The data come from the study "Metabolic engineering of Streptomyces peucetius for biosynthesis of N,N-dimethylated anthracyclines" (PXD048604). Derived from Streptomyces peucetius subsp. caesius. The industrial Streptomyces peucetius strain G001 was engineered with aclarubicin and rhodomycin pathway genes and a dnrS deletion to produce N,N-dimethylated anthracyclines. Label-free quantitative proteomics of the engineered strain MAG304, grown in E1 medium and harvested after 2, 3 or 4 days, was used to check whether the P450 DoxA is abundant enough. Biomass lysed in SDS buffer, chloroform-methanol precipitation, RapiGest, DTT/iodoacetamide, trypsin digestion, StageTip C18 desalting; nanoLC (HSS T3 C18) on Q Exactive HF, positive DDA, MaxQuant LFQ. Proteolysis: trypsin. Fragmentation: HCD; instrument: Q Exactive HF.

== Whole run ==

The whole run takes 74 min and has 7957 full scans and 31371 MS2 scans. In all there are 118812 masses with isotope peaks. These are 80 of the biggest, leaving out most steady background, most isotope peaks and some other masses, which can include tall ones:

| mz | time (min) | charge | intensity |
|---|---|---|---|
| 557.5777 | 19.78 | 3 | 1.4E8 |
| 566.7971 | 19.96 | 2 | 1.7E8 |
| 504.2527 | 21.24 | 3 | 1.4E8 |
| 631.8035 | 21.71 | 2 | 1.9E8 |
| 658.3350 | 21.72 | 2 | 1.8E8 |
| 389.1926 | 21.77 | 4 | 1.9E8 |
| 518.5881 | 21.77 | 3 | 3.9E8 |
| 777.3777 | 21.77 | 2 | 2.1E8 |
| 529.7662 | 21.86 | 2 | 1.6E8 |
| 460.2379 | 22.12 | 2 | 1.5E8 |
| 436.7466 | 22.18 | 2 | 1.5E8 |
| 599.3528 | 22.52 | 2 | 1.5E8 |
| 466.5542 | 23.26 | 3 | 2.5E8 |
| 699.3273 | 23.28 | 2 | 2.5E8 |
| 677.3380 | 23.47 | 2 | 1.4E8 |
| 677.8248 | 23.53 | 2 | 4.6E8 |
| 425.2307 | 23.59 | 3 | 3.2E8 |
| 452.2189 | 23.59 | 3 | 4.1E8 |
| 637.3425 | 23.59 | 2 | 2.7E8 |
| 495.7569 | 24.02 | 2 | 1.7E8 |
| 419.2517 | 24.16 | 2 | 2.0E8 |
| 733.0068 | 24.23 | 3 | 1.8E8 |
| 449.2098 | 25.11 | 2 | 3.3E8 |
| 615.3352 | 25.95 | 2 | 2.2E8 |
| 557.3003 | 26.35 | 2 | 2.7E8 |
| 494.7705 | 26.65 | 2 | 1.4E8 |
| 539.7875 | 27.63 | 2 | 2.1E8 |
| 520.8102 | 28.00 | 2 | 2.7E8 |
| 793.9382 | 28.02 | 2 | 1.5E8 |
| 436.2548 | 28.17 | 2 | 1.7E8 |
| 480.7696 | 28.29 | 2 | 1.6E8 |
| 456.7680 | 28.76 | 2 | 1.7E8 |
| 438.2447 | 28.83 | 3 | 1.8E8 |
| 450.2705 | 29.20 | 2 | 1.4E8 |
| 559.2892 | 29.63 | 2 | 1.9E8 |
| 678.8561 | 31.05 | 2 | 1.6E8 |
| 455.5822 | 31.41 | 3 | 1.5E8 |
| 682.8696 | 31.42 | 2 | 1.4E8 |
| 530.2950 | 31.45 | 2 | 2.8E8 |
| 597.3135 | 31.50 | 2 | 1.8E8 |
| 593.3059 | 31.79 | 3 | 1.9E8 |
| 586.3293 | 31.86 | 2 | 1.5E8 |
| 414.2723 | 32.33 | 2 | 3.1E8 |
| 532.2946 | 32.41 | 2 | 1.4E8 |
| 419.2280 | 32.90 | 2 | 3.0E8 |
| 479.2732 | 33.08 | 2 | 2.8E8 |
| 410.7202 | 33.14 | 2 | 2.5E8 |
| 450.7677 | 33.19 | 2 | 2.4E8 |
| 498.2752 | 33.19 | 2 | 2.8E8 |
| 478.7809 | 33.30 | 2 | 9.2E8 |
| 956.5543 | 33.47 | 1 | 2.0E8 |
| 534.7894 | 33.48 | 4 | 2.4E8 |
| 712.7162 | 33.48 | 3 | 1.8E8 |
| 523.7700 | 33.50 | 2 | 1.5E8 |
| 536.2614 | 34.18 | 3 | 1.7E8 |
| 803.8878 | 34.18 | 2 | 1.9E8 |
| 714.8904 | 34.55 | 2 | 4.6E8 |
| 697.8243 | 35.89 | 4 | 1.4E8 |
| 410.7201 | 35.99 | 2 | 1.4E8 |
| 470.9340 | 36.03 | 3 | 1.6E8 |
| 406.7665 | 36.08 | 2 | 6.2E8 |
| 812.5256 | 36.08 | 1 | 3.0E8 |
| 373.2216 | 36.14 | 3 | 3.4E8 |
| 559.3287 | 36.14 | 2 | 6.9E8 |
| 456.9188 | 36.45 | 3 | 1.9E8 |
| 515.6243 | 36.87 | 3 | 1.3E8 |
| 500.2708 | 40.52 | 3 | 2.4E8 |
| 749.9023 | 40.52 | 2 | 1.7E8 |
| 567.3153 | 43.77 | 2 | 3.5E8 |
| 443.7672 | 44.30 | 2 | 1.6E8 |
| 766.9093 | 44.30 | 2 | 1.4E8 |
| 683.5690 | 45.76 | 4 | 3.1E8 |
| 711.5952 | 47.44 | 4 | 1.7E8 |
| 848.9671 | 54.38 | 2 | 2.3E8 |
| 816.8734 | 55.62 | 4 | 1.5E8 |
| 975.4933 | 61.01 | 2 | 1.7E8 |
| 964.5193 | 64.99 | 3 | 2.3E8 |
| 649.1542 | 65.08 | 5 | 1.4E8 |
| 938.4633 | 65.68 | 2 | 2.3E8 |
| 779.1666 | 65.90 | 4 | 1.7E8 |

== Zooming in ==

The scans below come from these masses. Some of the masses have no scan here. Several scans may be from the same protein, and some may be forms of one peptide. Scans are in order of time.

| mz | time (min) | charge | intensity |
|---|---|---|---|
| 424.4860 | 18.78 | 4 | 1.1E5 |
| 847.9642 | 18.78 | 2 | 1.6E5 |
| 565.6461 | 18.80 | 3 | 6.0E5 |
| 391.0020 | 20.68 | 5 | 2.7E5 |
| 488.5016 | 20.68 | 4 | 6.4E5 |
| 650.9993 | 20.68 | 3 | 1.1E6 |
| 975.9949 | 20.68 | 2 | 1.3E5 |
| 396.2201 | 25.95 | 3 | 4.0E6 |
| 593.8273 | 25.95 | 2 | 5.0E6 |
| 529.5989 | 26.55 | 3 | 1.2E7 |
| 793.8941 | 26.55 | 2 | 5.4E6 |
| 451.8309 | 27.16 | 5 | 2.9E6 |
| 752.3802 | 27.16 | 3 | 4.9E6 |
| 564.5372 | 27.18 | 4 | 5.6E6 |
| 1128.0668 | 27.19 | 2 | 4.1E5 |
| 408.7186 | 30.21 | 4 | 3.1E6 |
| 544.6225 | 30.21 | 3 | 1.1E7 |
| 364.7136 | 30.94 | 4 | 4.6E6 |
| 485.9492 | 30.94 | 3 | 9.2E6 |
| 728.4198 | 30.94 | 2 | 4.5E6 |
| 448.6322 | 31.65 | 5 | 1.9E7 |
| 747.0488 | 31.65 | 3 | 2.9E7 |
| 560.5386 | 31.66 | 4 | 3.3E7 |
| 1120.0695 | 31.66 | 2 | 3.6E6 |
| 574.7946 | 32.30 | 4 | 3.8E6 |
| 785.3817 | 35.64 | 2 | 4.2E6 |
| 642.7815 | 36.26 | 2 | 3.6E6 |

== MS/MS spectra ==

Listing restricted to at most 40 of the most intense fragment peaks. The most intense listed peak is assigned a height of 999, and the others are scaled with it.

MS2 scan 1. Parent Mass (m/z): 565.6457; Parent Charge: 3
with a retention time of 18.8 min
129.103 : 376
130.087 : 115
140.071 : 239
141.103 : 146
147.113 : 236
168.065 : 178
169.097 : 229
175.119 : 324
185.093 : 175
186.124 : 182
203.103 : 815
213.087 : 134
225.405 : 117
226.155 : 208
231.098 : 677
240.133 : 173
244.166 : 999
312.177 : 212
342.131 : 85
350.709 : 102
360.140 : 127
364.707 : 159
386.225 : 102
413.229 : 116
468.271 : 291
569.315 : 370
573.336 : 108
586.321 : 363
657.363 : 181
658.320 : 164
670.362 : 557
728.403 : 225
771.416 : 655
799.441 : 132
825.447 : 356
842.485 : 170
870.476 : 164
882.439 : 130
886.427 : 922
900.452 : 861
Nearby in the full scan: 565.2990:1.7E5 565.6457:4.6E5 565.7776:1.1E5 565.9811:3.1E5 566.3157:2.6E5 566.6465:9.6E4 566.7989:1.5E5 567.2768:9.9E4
Interpreted peaks: y1-18 at 129.103 | y1-17 at 130.087 | y1 at 147.113 | AAP internal at 240.133 | b7^2 at 364.707 | y9^2 at 413.229 | b5-17 at 569.315 | b5 at 586.321 | b6 at 657.363 | b7 at 728.403 | b8 at 799.441 | y9 at 825.447 | a9 at 842.485 | b9 at 870.476
Ranked matches:
  RKAETAAAAPAAPAAEAK, 90%

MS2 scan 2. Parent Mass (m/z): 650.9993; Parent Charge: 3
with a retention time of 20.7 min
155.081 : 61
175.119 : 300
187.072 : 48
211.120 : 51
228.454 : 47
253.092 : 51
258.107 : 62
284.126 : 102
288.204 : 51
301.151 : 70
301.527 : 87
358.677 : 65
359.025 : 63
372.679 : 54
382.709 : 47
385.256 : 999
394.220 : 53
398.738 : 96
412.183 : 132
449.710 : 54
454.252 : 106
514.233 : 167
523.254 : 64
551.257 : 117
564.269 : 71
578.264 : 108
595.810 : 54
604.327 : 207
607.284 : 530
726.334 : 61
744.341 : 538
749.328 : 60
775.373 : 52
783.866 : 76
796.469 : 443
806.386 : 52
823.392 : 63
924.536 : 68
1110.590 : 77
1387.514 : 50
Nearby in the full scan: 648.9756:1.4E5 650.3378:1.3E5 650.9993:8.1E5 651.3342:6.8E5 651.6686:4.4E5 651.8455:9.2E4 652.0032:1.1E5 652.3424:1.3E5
Interpreted peaks: PG internal at 155.081 | y1 at 175.119 | GE internal at 187.072 | b2-17 at 211.120 | DH internal at 253.092 | EQ internal at 258.107 | PGE internal at 284.126 | y2 at 288.204 | b6^2 at 372.679 | y3 at 385.256 | y7^2 at 398.738 | PGEQ internal at 412.183 | b8^2 at 449.710 | y8-17^2 at 454.252 | b9^2 at 514.233 | b10^2 at 578.264 | y11-17^2 at 595.810 | y11^2 at 604.327 | b5 at 607.284 | b6-18 at 726.334 | b6 at 744.341 | b14^2 at 783.866 | y7 at 796.469 | b7-18 at 823.392 | y8 at 924.536 | y10 at 1110.590
Ranked matches:
  ARTYDHPGEQPAKDPIR, 99%

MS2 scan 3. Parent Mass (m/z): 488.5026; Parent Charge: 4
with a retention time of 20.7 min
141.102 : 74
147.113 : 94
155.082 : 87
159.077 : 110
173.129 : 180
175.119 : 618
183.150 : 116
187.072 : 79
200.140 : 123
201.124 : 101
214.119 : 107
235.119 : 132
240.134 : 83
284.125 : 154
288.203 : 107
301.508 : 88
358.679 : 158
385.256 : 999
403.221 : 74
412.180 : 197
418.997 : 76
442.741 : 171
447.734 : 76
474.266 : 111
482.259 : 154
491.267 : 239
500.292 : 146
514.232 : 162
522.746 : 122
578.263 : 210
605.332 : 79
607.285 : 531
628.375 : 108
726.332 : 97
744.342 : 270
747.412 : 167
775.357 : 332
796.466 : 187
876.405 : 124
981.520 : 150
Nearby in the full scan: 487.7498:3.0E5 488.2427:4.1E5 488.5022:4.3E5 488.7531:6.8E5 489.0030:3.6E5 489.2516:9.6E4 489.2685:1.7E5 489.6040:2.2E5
The same neutral mass as scan 2, in a different charge state and at about the same time. The peaks in common include that scan's b5, b6, b9^2, b10^2, y1, y2, y3 and y7.
Interpreted peaks: PG internal at 155.082 | GE-28 internal at 159.077 | y1 at 175.119 | GE internal at 187.072 | AK internal at 200.140 | HP internal at 235.119 | PGE internal at 284.125 | y2 at 288.203 | y3 at 385.256 | y11^3 at 403.221 | b9^2 at 514.232 | b10^2 at 578.263 | b5 at 607.285 | y5 at 628.375 | b6-18 at 726.332 | b6 at 744.342 | b14-17^2 at 775.357 | y7 at 796.466
Ranked matches:
  ARTYDHPGEQPAKDPIR, 99%

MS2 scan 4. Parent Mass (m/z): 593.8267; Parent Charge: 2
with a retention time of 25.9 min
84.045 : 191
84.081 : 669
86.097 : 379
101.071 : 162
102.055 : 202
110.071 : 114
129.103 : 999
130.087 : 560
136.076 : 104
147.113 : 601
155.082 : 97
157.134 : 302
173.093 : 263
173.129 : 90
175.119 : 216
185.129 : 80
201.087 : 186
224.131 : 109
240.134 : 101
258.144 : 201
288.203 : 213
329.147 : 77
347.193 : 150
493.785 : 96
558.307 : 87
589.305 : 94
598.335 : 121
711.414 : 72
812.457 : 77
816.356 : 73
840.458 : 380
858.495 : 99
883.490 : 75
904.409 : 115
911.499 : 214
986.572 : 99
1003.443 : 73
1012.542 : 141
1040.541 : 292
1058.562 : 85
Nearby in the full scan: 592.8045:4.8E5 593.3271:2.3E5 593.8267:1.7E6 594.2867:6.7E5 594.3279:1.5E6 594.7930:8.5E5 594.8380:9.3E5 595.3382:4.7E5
Interpreted peaks: immonium E-18 at 84.045 | immonium K-17 at 84.081 | immonium L/I at 86.097 | immonium Q at 101.071 | immonium E at 102.055 | y1-18 at 129.103 | y1-17 at 130.087 | y1 at 147.113 | a2 at 173.093 | b2 at 201.087 | y2-18 at 258.144 | b3 at 329.147 | y3 at 347.193 | y8^2 at 493.785 | y9^2 at 558.307 | b5 at 598.335 | b6 at 711.414 | b7 at 840.458 | y7 at 858.495 | b8 at 911.499 | y8 at 986.572 | a9 at 1012.542 | b9 at 1040.541
Ranked matches:
  AEQLRLEAEK, 99%
Protein: Cellulose-binding protein (OGH68_25175, A0ABY6IFF8)

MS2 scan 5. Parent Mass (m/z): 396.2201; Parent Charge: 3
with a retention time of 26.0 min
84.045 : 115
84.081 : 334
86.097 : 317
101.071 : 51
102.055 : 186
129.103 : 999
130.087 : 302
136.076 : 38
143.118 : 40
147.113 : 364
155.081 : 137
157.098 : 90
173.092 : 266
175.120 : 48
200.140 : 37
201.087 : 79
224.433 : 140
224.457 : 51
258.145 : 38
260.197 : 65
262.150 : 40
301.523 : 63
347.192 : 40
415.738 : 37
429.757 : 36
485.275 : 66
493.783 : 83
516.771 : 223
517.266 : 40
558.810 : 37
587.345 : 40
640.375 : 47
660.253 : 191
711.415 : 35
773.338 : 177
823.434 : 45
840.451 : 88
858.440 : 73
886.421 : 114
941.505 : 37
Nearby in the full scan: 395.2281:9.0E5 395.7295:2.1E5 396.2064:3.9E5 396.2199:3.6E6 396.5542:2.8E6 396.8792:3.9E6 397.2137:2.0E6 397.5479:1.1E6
The same neutral mass as scan 4, at another charge and at about the same time. The peaks in common include that scan's b2, b6, b7, y1, y3 and y8^2.
Interpreted peaks: immonium E-18 at 84.045 | immonium K-17 at 84.081 | immonium L/I at 86.097 | immonium Q at 101.071 | immonium E at 102.055 | y1-18 at 129.103 | y1-17 at 130.087 | y1 at 147.113 | a2 at 173.092 | b2 at 201.087 | y2-18 at 258.145 | y3 at 347.192 | y7^2 at 429.757 | y8-17^2 at 485.275 | y8^2 at 493.783 | b6 at 711.415 | b7-17 at 823.434 | b7 at 840.451
Ranked matches:
  AEQLRLEAEK, 99%
Protein: Cellulose-binding protein (OGH68_25175, A0ABY6IFF8)

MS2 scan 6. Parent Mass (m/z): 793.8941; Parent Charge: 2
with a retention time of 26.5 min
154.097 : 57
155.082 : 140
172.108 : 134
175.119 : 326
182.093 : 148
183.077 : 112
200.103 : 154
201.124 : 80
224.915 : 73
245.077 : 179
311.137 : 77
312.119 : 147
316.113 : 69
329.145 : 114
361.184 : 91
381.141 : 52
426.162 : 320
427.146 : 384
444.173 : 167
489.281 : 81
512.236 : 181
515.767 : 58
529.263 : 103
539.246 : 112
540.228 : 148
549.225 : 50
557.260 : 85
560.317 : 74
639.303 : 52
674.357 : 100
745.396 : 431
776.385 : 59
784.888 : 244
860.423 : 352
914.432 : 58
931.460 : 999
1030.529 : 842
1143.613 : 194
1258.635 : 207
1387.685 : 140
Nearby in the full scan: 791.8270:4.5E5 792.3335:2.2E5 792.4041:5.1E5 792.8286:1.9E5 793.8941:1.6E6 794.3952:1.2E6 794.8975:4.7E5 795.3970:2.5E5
Interpreted peaks: a2 at 172.108 | y1 at 175.119 | b2-18 at 182.093 | b2-17 at 183.077 | b2 at 200.103 | ED internal at 245.077 | b3-18 at 311.137 | b3-17 at 312.119 | AED internal at 316.113 | b3 at 329.145 | y3 at 361.184 | b4-18 at 426.162 | b4-17 at 427.146 | b4 at 444.173 | y4 at 489.281 | y10^2 at 515.767 | a5 at 529.263 | b5-18 at 539.246 | b5-17 at 540.228 | b5 at 557.260 | y5 at 560.317 | b6-17 at 639.303 | y6 at 674.357 | y7 at 745.396 | precursor-18^2 at 784.888 | y8 at 860.423 | y9-17 at 914.432 | y9 at 931.460 | y10 at 1030.529 | y11 at 1143.613 | y12 at 1258.635 | y13 at 1387.685
Ranked matches:
  QAEDIVADANAKADR, 99%
Protein: Cellulose-binding protein (OGH68_25175, A0ABY6IFF8)

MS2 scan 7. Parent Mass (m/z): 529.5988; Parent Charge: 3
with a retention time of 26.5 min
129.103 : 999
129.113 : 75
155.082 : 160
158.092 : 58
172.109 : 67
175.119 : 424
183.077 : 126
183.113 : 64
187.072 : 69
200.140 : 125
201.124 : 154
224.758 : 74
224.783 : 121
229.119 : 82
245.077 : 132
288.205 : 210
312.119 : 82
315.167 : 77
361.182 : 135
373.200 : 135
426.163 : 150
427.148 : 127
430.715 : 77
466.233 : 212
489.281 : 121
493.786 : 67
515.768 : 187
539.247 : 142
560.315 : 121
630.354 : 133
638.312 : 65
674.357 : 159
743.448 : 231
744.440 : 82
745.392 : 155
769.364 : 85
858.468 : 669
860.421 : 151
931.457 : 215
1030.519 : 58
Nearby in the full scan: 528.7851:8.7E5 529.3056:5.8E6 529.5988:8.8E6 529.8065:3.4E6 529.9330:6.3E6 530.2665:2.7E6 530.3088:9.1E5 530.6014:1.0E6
Same neutral mass as scan 6, at another charge and at about the same time. The peaks in common include scan 6's y4, y5, y6, y7, y8, y9, y10 and y10^2.
Interpreted peaks: immonium R at 129.113 | y1-17 at 158.092 | a2 at 172.109 | y1 at 175.119 | b2-17 at 183.077 | AD internal at 187.072 | AK internal at 200.140 | DI-28 internal at 201.124 | DI internal at 229.119 | ED internal at 245.077 | b3-17 at 312.119 | KAD internal at 315.167 | y3 at 361.182 | y7^2 at 373.200 | b4-18 at 426.163 | b4-17 at 427.148 | y8^2 at 430.715 | y9^2 at 466.233 | y4 at 489.281 | y10^2 at 515.768 | b5-18 at 539.247 | y5 at 560.315 | b6-18 at 638.312 | y6 at 674.357 | y7 at 745.392 | y8 at 860.421 | y9 at 931.457 | y10 at 1030.519
Ranked matches:
  QAEDIVADANAKADR, 99%
Protein: Cellulose-binding protein (OGH68_25175, A0ABY6IFF8)

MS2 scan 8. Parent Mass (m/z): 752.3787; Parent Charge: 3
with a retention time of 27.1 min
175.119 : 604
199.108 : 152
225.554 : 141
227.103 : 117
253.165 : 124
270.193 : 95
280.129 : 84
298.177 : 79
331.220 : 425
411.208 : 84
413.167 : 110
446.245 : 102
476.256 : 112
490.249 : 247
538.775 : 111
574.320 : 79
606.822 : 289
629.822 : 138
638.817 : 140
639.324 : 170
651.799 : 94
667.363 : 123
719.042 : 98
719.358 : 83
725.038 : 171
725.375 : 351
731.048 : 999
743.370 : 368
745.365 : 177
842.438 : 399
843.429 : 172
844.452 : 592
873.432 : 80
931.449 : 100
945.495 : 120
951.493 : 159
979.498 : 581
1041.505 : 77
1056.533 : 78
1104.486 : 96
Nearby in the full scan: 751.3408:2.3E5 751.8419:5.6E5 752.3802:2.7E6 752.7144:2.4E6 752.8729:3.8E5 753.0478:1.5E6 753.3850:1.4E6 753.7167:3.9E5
Interpreted peaks: y1 at 175.119 | b2-17 at 253.165 | b2 at 270.193 | PVT internal at 298.177 | y2 at 331.220 | y3 at 446.245 | b9^2 at 490.249 | b10^2 at 538.775 | y11-64^2 at 606.822 | b12-18^2 at 629.822 | y11^2 at 638.817 | y11^2+i at 639.324 | precursor-64^3 at 731.048 | b7 at 743.370 | b8 at 842.438 | b9 at 979.498
Ranked matches:
  LRESGAEVHPVTLTGM(+15.99)DDRR, 90%

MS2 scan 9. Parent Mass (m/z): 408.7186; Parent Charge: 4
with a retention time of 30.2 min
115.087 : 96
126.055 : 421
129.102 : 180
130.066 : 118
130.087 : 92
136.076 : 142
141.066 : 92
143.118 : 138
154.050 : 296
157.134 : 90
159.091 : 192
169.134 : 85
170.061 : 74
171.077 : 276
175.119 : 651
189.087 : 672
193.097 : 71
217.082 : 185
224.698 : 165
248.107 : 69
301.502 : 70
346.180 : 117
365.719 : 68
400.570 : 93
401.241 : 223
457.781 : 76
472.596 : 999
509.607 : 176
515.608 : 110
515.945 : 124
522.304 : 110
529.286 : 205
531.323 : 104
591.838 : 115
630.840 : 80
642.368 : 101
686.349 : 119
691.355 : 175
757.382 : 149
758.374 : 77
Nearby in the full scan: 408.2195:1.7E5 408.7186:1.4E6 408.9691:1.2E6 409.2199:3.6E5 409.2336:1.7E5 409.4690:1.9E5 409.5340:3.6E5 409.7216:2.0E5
Interpreted peaks: y1 at 175.119 | a2 at 189.087 | b2 at 217.082 | y6^2 at 365.719 | y10^3 at 400.570 | y7^2 at 401.241 | y8^2 at 457.781 | y12^3 at 472.596 | y13^3 at 515.608 | y13^3+i at 515.945 | y9^2 at 522.304 | y4-17 at 529.286 | y10-17^2 at 591.838 | y5-17 at 642.368
Ranked matches:
  SESERELAALTNRR, 99%
Protein: Cellulose-binding protein (OGH68_25175, A0ABY6IFF8)

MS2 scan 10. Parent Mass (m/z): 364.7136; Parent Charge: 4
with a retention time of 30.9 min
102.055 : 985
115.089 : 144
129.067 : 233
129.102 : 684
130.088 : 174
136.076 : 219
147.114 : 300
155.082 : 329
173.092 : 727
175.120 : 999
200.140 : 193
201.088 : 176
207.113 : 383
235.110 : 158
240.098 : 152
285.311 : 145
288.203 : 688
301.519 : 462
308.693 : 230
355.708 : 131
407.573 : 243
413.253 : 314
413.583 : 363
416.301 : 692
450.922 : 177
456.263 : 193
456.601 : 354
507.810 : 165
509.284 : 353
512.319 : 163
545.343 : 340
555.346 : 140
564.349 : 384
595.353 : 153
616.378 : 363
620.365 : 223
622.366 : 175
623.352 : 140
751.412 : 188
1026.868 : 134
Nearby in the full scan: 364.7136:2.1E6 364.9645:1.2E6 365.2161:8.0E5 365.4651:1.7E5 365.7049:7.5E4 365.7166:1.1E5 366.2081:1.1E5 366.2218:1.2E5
Against scan 4, this peptide measures about 269.19 Da heavier. Recurring here: scan 4's b2. Moved by the same mass: that scan's y1 to 416.301 (y3 here), y3 to 616.378 (y5 here).
Interpreted peaks: immonium E at 102.055 | a2 at 173.092 | y1 at 175.120 | y3-17^2 at 200.140 | b2 at 201.088 | y2 at 288.203 | y5^2 at 308.693 | y3 at 416.301 | y8^2 at 507.810 | LRLE internal at 512.319 | y4 at 545.343 | y9-18^2 at 555.346 | y9^2 at 564.349 | y5 at 616.378
Ranked matches:
  AEQLRLEAEKLR, 99%
Protein: Cellulose-binding protein (OGH68_25175, A0ABY6IFF8)

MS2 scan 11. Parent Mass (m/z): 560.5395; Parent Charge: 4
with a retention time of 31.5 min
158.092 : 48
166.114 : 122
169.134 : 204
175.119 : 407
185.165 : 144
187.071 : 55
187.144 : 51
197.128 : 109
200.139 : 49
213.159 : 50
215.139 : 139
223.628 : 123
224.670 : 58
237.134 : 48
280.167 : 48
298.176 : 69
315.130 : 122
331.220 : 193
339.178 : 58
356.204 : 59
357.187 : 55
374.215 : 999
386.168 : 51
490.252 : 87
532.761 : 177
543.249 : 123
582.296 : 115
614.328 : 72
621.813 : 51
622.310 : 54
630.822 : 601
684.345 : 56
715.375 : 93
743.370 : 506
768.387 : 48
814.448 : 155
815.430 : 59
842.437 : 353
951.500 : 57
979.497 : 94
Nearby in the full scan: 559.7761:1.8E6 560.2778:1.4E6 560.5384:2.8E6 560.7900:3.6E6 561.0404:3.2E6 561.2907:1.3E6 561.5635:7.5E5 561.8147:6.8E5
Relative to scan 8, the neutral mass is about 15.99 Da lighter. The peaks in common include scan 8's b7, b8, b9, b9^2, y1 and y2. Shifted by that mass, divided by the ion's charge: scan 8's y11^2 to 630.822.
Interpreted peaks: y1-17 at 158.092 | y2^2 at 166.114 | PV-28 internal at 169.134 | y1 at 175.119 | TL-28 internal at 187.144 | PV internal at 197.128 | TL internal at 215.139 | y3^2 at 223.628 | VH internal at 237.134 | PVT-18 internal at 280.167 | PVT internal at 298.176 | y2 at 331.220 | b9^2 at 490.252 | y9^2 at 532.761 | y10^2 at 582.296 | b6 at 614.328 | y11-18^2 at 621.813 | y11-17^2 at 622.310 | y11^2 at 630.822 | a7 at 715.375 | b7 at 743.370 | a8 at 814.448 | b8 at 842.437 | a9 at 951.500 | b9 at 979.497
Ranked matches:
  LRESGAEVHPVTLTGMDDRR, 90%

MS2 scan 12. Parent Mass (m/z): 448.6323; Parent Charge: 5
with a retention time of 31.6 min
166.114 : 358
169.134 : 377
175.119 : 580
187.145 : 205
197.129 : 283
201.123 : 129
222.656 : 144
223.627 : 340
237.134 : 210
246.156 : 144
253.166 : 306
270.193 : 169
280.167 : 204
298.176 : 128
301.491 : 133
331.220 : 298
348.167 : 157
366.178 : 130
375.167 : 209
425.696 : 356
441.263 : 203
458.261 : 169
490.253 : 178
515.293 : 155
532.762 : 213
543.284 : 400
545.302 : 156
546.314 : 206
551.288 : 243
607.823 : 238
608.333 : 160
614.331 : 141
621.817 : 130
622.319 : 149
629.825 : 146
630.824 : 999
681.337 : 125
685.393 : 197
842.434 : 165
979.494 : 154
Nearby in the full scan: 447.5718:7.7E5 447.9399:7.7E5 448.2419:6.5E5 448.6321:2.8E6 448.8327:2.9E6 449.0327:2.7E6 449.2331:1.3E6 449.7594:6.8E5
The same neutral mass as scan 11, in a different charge state and at about the same time. Recurring here: that scan's b9, b9^2, y1, y2, y2^2, y3^2, y9^2 and y11^2.
Interpreted peaks: y2^2 at 166.114 | PV-28 internal at 169.134 | y1 at 175.119 | PV internal at 197.129 | VT internal at 201.123 | y3^2 at 223.627 | VH internal at 237.134 | b2-17 at 253.166 | b2 at 270.193 | PVT-18 internal at 280.167 | PVT internal at 298.176 | y2 at 331.220 | EVH-18 internal at 348.167 | EVH internal at 366.178 | y6^2 at 375.167 | y7^2 at 425.696 | b9^2 at 490.253 | a5 at 515.293 | y9^2 at 532.762 | b5 at 543.284 | b6 at 614.331 | y11-18^2 at 621.817 | y11-18^2+i at 622.319 | b12-18^2 at 629.825 | y11^2 at 630.824 | b8 at 842.434 | b9 at 979.494
Ranked matches:
  LRESGAEVHPVTLTGMDDRR, 99%

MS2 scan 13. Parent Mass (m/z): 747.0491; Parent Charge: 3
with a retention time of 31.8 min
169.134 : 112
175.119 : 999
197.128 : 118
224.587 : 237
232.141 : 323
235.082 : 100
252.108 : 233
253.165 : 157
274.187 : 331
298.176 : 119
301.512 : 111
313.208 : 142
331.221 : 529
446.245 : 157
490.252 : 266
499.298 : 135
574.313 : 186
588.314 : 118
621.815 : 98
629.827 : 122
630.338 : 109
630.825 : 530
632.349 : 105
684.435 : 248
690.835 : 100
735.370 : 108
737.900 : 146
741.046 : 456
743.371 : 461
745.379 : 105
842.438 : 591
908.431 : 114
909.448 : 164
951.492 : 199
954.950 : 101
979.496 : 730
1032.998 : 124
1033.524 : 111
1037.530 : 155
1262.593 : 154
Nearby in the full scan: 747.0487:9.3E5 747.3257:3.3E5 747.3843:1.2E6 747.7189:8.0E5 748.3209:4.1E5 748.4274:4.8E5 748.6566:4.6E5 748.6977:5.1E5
The same neutral mass as scan 12, at another charge and at about the same time. Shared peaks include scan 12's b8, b9, b9^2, y1, y2 and y11^2.
Interpreted peaks: PV-28 internal at 169.134 | y1 at 175.119 | PV internal at 197.128 | b2-17 at 253.165 | PVT internal at 298.176 | y2-18 at 313.208 | y2 at 331.221 | y3 at 446.245 | b9^2 at 490.252 | b11^2 at 588.314 | y11-18^2 at 621.815 | b12-18^2 at 629.827 | y11^2 at 630.825 | y12-17^2 at 690.835 | precursor-18^3 at 741.046 | b7 at 743.371 | b8 at 842.438 | b18^2 at 954.950 | b9 at 979.496 | b19^2 at 1032.998
Ranked matches:
  LRESGAEVHPVTLTGMDDRR, 90%

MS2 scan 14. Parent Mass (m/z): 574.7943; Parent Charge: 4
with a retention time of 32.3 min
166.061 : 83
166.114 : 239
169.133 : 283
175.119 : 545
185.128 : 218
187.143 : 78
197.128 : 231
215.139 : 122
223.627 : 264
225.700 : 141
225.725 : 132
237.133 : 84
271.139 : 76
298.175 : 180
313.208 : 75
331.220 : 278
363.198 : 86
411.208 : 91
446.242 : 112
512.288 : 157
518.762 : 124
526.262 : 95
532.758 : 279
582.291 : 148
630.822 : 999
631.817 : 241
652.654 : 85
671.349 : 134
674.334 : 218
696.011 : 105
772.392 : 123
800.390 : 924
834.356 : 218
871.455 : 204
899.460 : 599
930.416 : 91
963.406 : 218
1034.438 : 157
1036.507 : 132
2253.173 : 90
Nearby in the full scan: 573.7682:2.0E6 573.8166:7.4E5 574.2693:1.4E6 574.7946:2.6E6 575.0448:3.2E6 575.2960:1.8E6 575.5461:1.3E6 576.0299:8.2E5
Interpreted peaks: y2^2 at 166.114 | PV-28 internal at 169.133 | y1 at 175.119 | TL-28 internal at 187.143 | PV internal at 197.128 | TL internal at 215.139 | y3^2 at 223.627 | VH internal at 237.133 | PVT internal at 298.175 | y2-18 at 313.208 | y2 at 331.220 | y3 at 446.242 | b9^2 at 518.762 | b4-17 at 526.262 | y9^2 at 532.758 | y10^2 at 582.291 | y11^2 at 630.822 | b6 at 671.349 | a7 at 772.392 | b7 at 800.390 | b8 at 899.460 | b9 at 1036.507
Ranked matches:
  (+57.02)-LRESGAEVHPVTLTGMDDRR, 40%

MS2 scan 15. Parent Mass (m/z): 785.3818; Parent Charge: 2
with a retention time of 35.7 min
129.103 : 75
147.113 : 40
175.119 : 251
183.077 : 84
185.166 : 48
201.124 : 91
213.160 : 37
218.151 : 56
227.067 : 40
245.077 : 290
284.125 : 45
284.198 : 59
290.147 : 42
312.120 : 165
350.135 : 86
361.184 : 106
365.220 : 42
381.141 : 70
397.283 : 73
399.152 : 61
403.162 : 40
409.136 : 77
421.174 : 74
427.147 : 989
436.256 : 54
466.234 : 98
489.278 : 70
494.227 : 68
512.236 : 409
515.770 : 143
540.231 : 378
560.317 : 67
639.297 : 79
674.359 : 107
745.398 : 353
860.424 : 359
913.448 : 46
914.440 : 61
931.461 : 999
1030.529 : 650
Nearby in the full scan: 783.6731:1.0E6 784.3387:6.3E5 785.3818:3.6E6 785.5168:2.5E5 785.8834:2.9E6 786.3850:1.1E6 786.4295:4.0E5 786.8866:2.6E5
Against scan 6, the neutral mass is about 17.02 Da lighter. Recurring here: scan 6's y4, y5, y6, y7, y8, y9, y10 and y10^2. Shifted by that mass: that scan's b2 to 183.077, b3 to 312.120, b4 to 427.147, b5 to 540.231.
Interpreted peaks: y1 at 175.119 | b2 at 183.077 | IV-28 internal at 185.166 | IV internal at 213.160 | ED-18 internal at 227.067 | ED internal at 245.077 | a3 at 284.125 | IVA internal at 284.198 | y2 at 290.147 | b3 at 312.120 | y3 at 361.184 | a4 at 399.152 | b4-18 at 409.136 | b4 at 427.147 | y9^2 at 466.234 | y4 at 489.278 | a5 at 512.236 | y10^2 at 515.770 | b5 at 540.231 | y5 at 560.317 | b6 at 639.297 | y6 at 674.359 | y7 at 745.398 | y8 at 860.424 | y9-18 at 913.448 | y9-17 at 914.440 | y9 at 931.461 | y10 at 1030.529
Ranked matches:
  (-17.03)-QAEDIVADANAKADR, 99%
Protein: Cellulose-binding protein (OGH68_25175, A0ABY6IFF8)

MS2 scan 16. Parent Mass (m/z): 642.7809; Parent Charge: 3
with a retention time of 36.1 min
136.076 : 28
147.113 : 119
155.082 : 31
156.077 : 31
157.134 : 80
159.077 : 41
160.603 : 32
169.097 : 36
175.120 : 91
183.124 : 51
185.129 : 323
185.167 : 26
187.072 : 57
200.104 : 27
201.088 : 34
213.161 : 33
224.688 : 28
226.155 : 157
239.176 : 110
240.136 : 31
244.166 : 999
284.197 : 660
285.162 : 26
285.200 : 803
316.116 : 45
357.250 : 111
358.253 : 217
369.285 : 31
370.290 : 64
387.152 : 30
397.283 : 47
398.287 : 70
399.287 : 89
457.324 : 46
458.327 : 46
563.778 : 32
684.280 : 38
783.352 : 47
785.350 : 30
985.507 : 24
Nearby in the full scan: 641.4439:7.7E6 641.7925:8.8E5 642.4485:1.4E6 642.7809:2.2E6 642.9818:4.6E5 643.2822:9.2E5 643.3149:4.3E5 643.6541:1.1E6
Interpreted peaks: none made
Ranked matches: unidentified

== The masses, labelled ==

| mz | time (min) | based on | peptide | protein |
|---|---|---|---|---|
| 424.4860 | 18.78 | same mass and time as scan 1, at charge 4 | RKAETAAAAPAAPAAEAK | - |
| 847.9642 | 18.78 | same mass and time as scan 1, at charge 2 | RKAETAAAAPAAPAAEAK | - |
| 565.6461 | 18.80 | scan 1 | RKAETAAAAPAAPAAEAK | - |
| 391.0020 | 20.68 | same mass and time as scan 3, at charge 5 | ARTYDHPGEQPAKDPIR | - |
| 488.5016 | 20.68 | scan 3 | ARTYDHPGEQPAKDPIR | - |
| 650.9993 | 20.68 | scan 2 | ARTYDHPGEQPAKDPIR | - |
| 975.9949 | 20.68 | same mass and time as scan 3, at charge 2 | ARTYDHPGEQPAKDPIR | - |
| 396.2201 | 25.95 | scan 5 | AEQLRLEAEK | Cellulose-binding protein (A0ABY6IFF8) |
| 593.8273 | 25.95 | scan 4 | AEQLRLEAEK | Cellulose-binding protein (A0ABY6IFF8) |
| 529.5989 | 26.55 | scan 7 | QAEDIVADANAKADR | Cellulose-binding protein (A0ABY6IFF8) |
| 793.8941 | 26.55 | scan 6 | QAEDIVADANAKADR | Cellulose-binding protein (A0ABY6IFF8) |
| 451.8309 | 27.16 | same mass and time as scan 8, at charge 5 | LRESGAEVHPVTLTGM(+15.99)DDRR | - |
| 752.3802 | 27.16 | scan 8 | LRESGAEVHPVTLTGM(+15.99)DDRR | - |
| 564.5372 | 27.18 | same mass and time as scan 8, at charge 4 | LRESGAEVHPVTLTGM(+15.99)DDRR | - |
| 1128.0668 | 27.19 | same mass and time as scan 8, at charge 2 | LRESGAEVHPVTLTGM(+15.99)DDRR | - |
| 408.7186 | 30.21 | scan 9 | SESERELAALTNRR | Cellulose-binding protein (A0ABY6IFF8) |
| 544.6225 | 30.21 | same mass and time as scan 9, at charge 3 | SESERELAALTNRR | Cellulose-binding protein (A0ABY6IFF8) |
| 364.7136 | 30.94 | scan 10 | AEQLRLEAEKLR | Cellulose-binding protein (A0ABY6IFF8) |
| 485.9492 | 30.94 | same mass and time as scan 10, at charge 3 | AEQLRLEAEKLR | Cellulose-binding protein (A0ABY6IFF8) |
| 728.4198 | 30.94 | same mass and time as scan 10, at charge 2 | AEQLRLEAEKLR | Cellulose-binding protein (A0ABY6IFF8) |
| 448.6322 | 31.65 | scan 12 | LRESGAEVHPVTLTGMDDRR | - |
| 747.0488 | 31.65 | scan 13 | LRESGAEVHPVTLTGMDDRR | - |
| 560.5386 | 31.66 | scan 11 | LRESGAEVHPVTLTGMDDRR | - |
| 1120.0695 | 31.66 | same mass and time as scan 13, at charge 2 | LRESGAEVHPVTLTGMDDRR | - |
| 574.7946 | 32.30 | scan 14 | (+57.02)-LRESGAEVHPVTLTGMDDRR (only a guess) | - |
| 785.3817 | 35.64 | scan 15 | (-17.03)-QAEDIVADANAKADR | Cellulose-binding protein (A0ABY6IFF8) |
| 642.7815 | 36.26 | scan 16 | unknown | - |

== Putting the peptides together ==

- Scans 4, 5, 6, 7, 9, 10 and 15: 4 peptides of Cellulose-binding protein (OGH68_25175, A0ABY6IFF8). These scans cover residues 210-221, 238-252 and 255-268 of its 312 residues.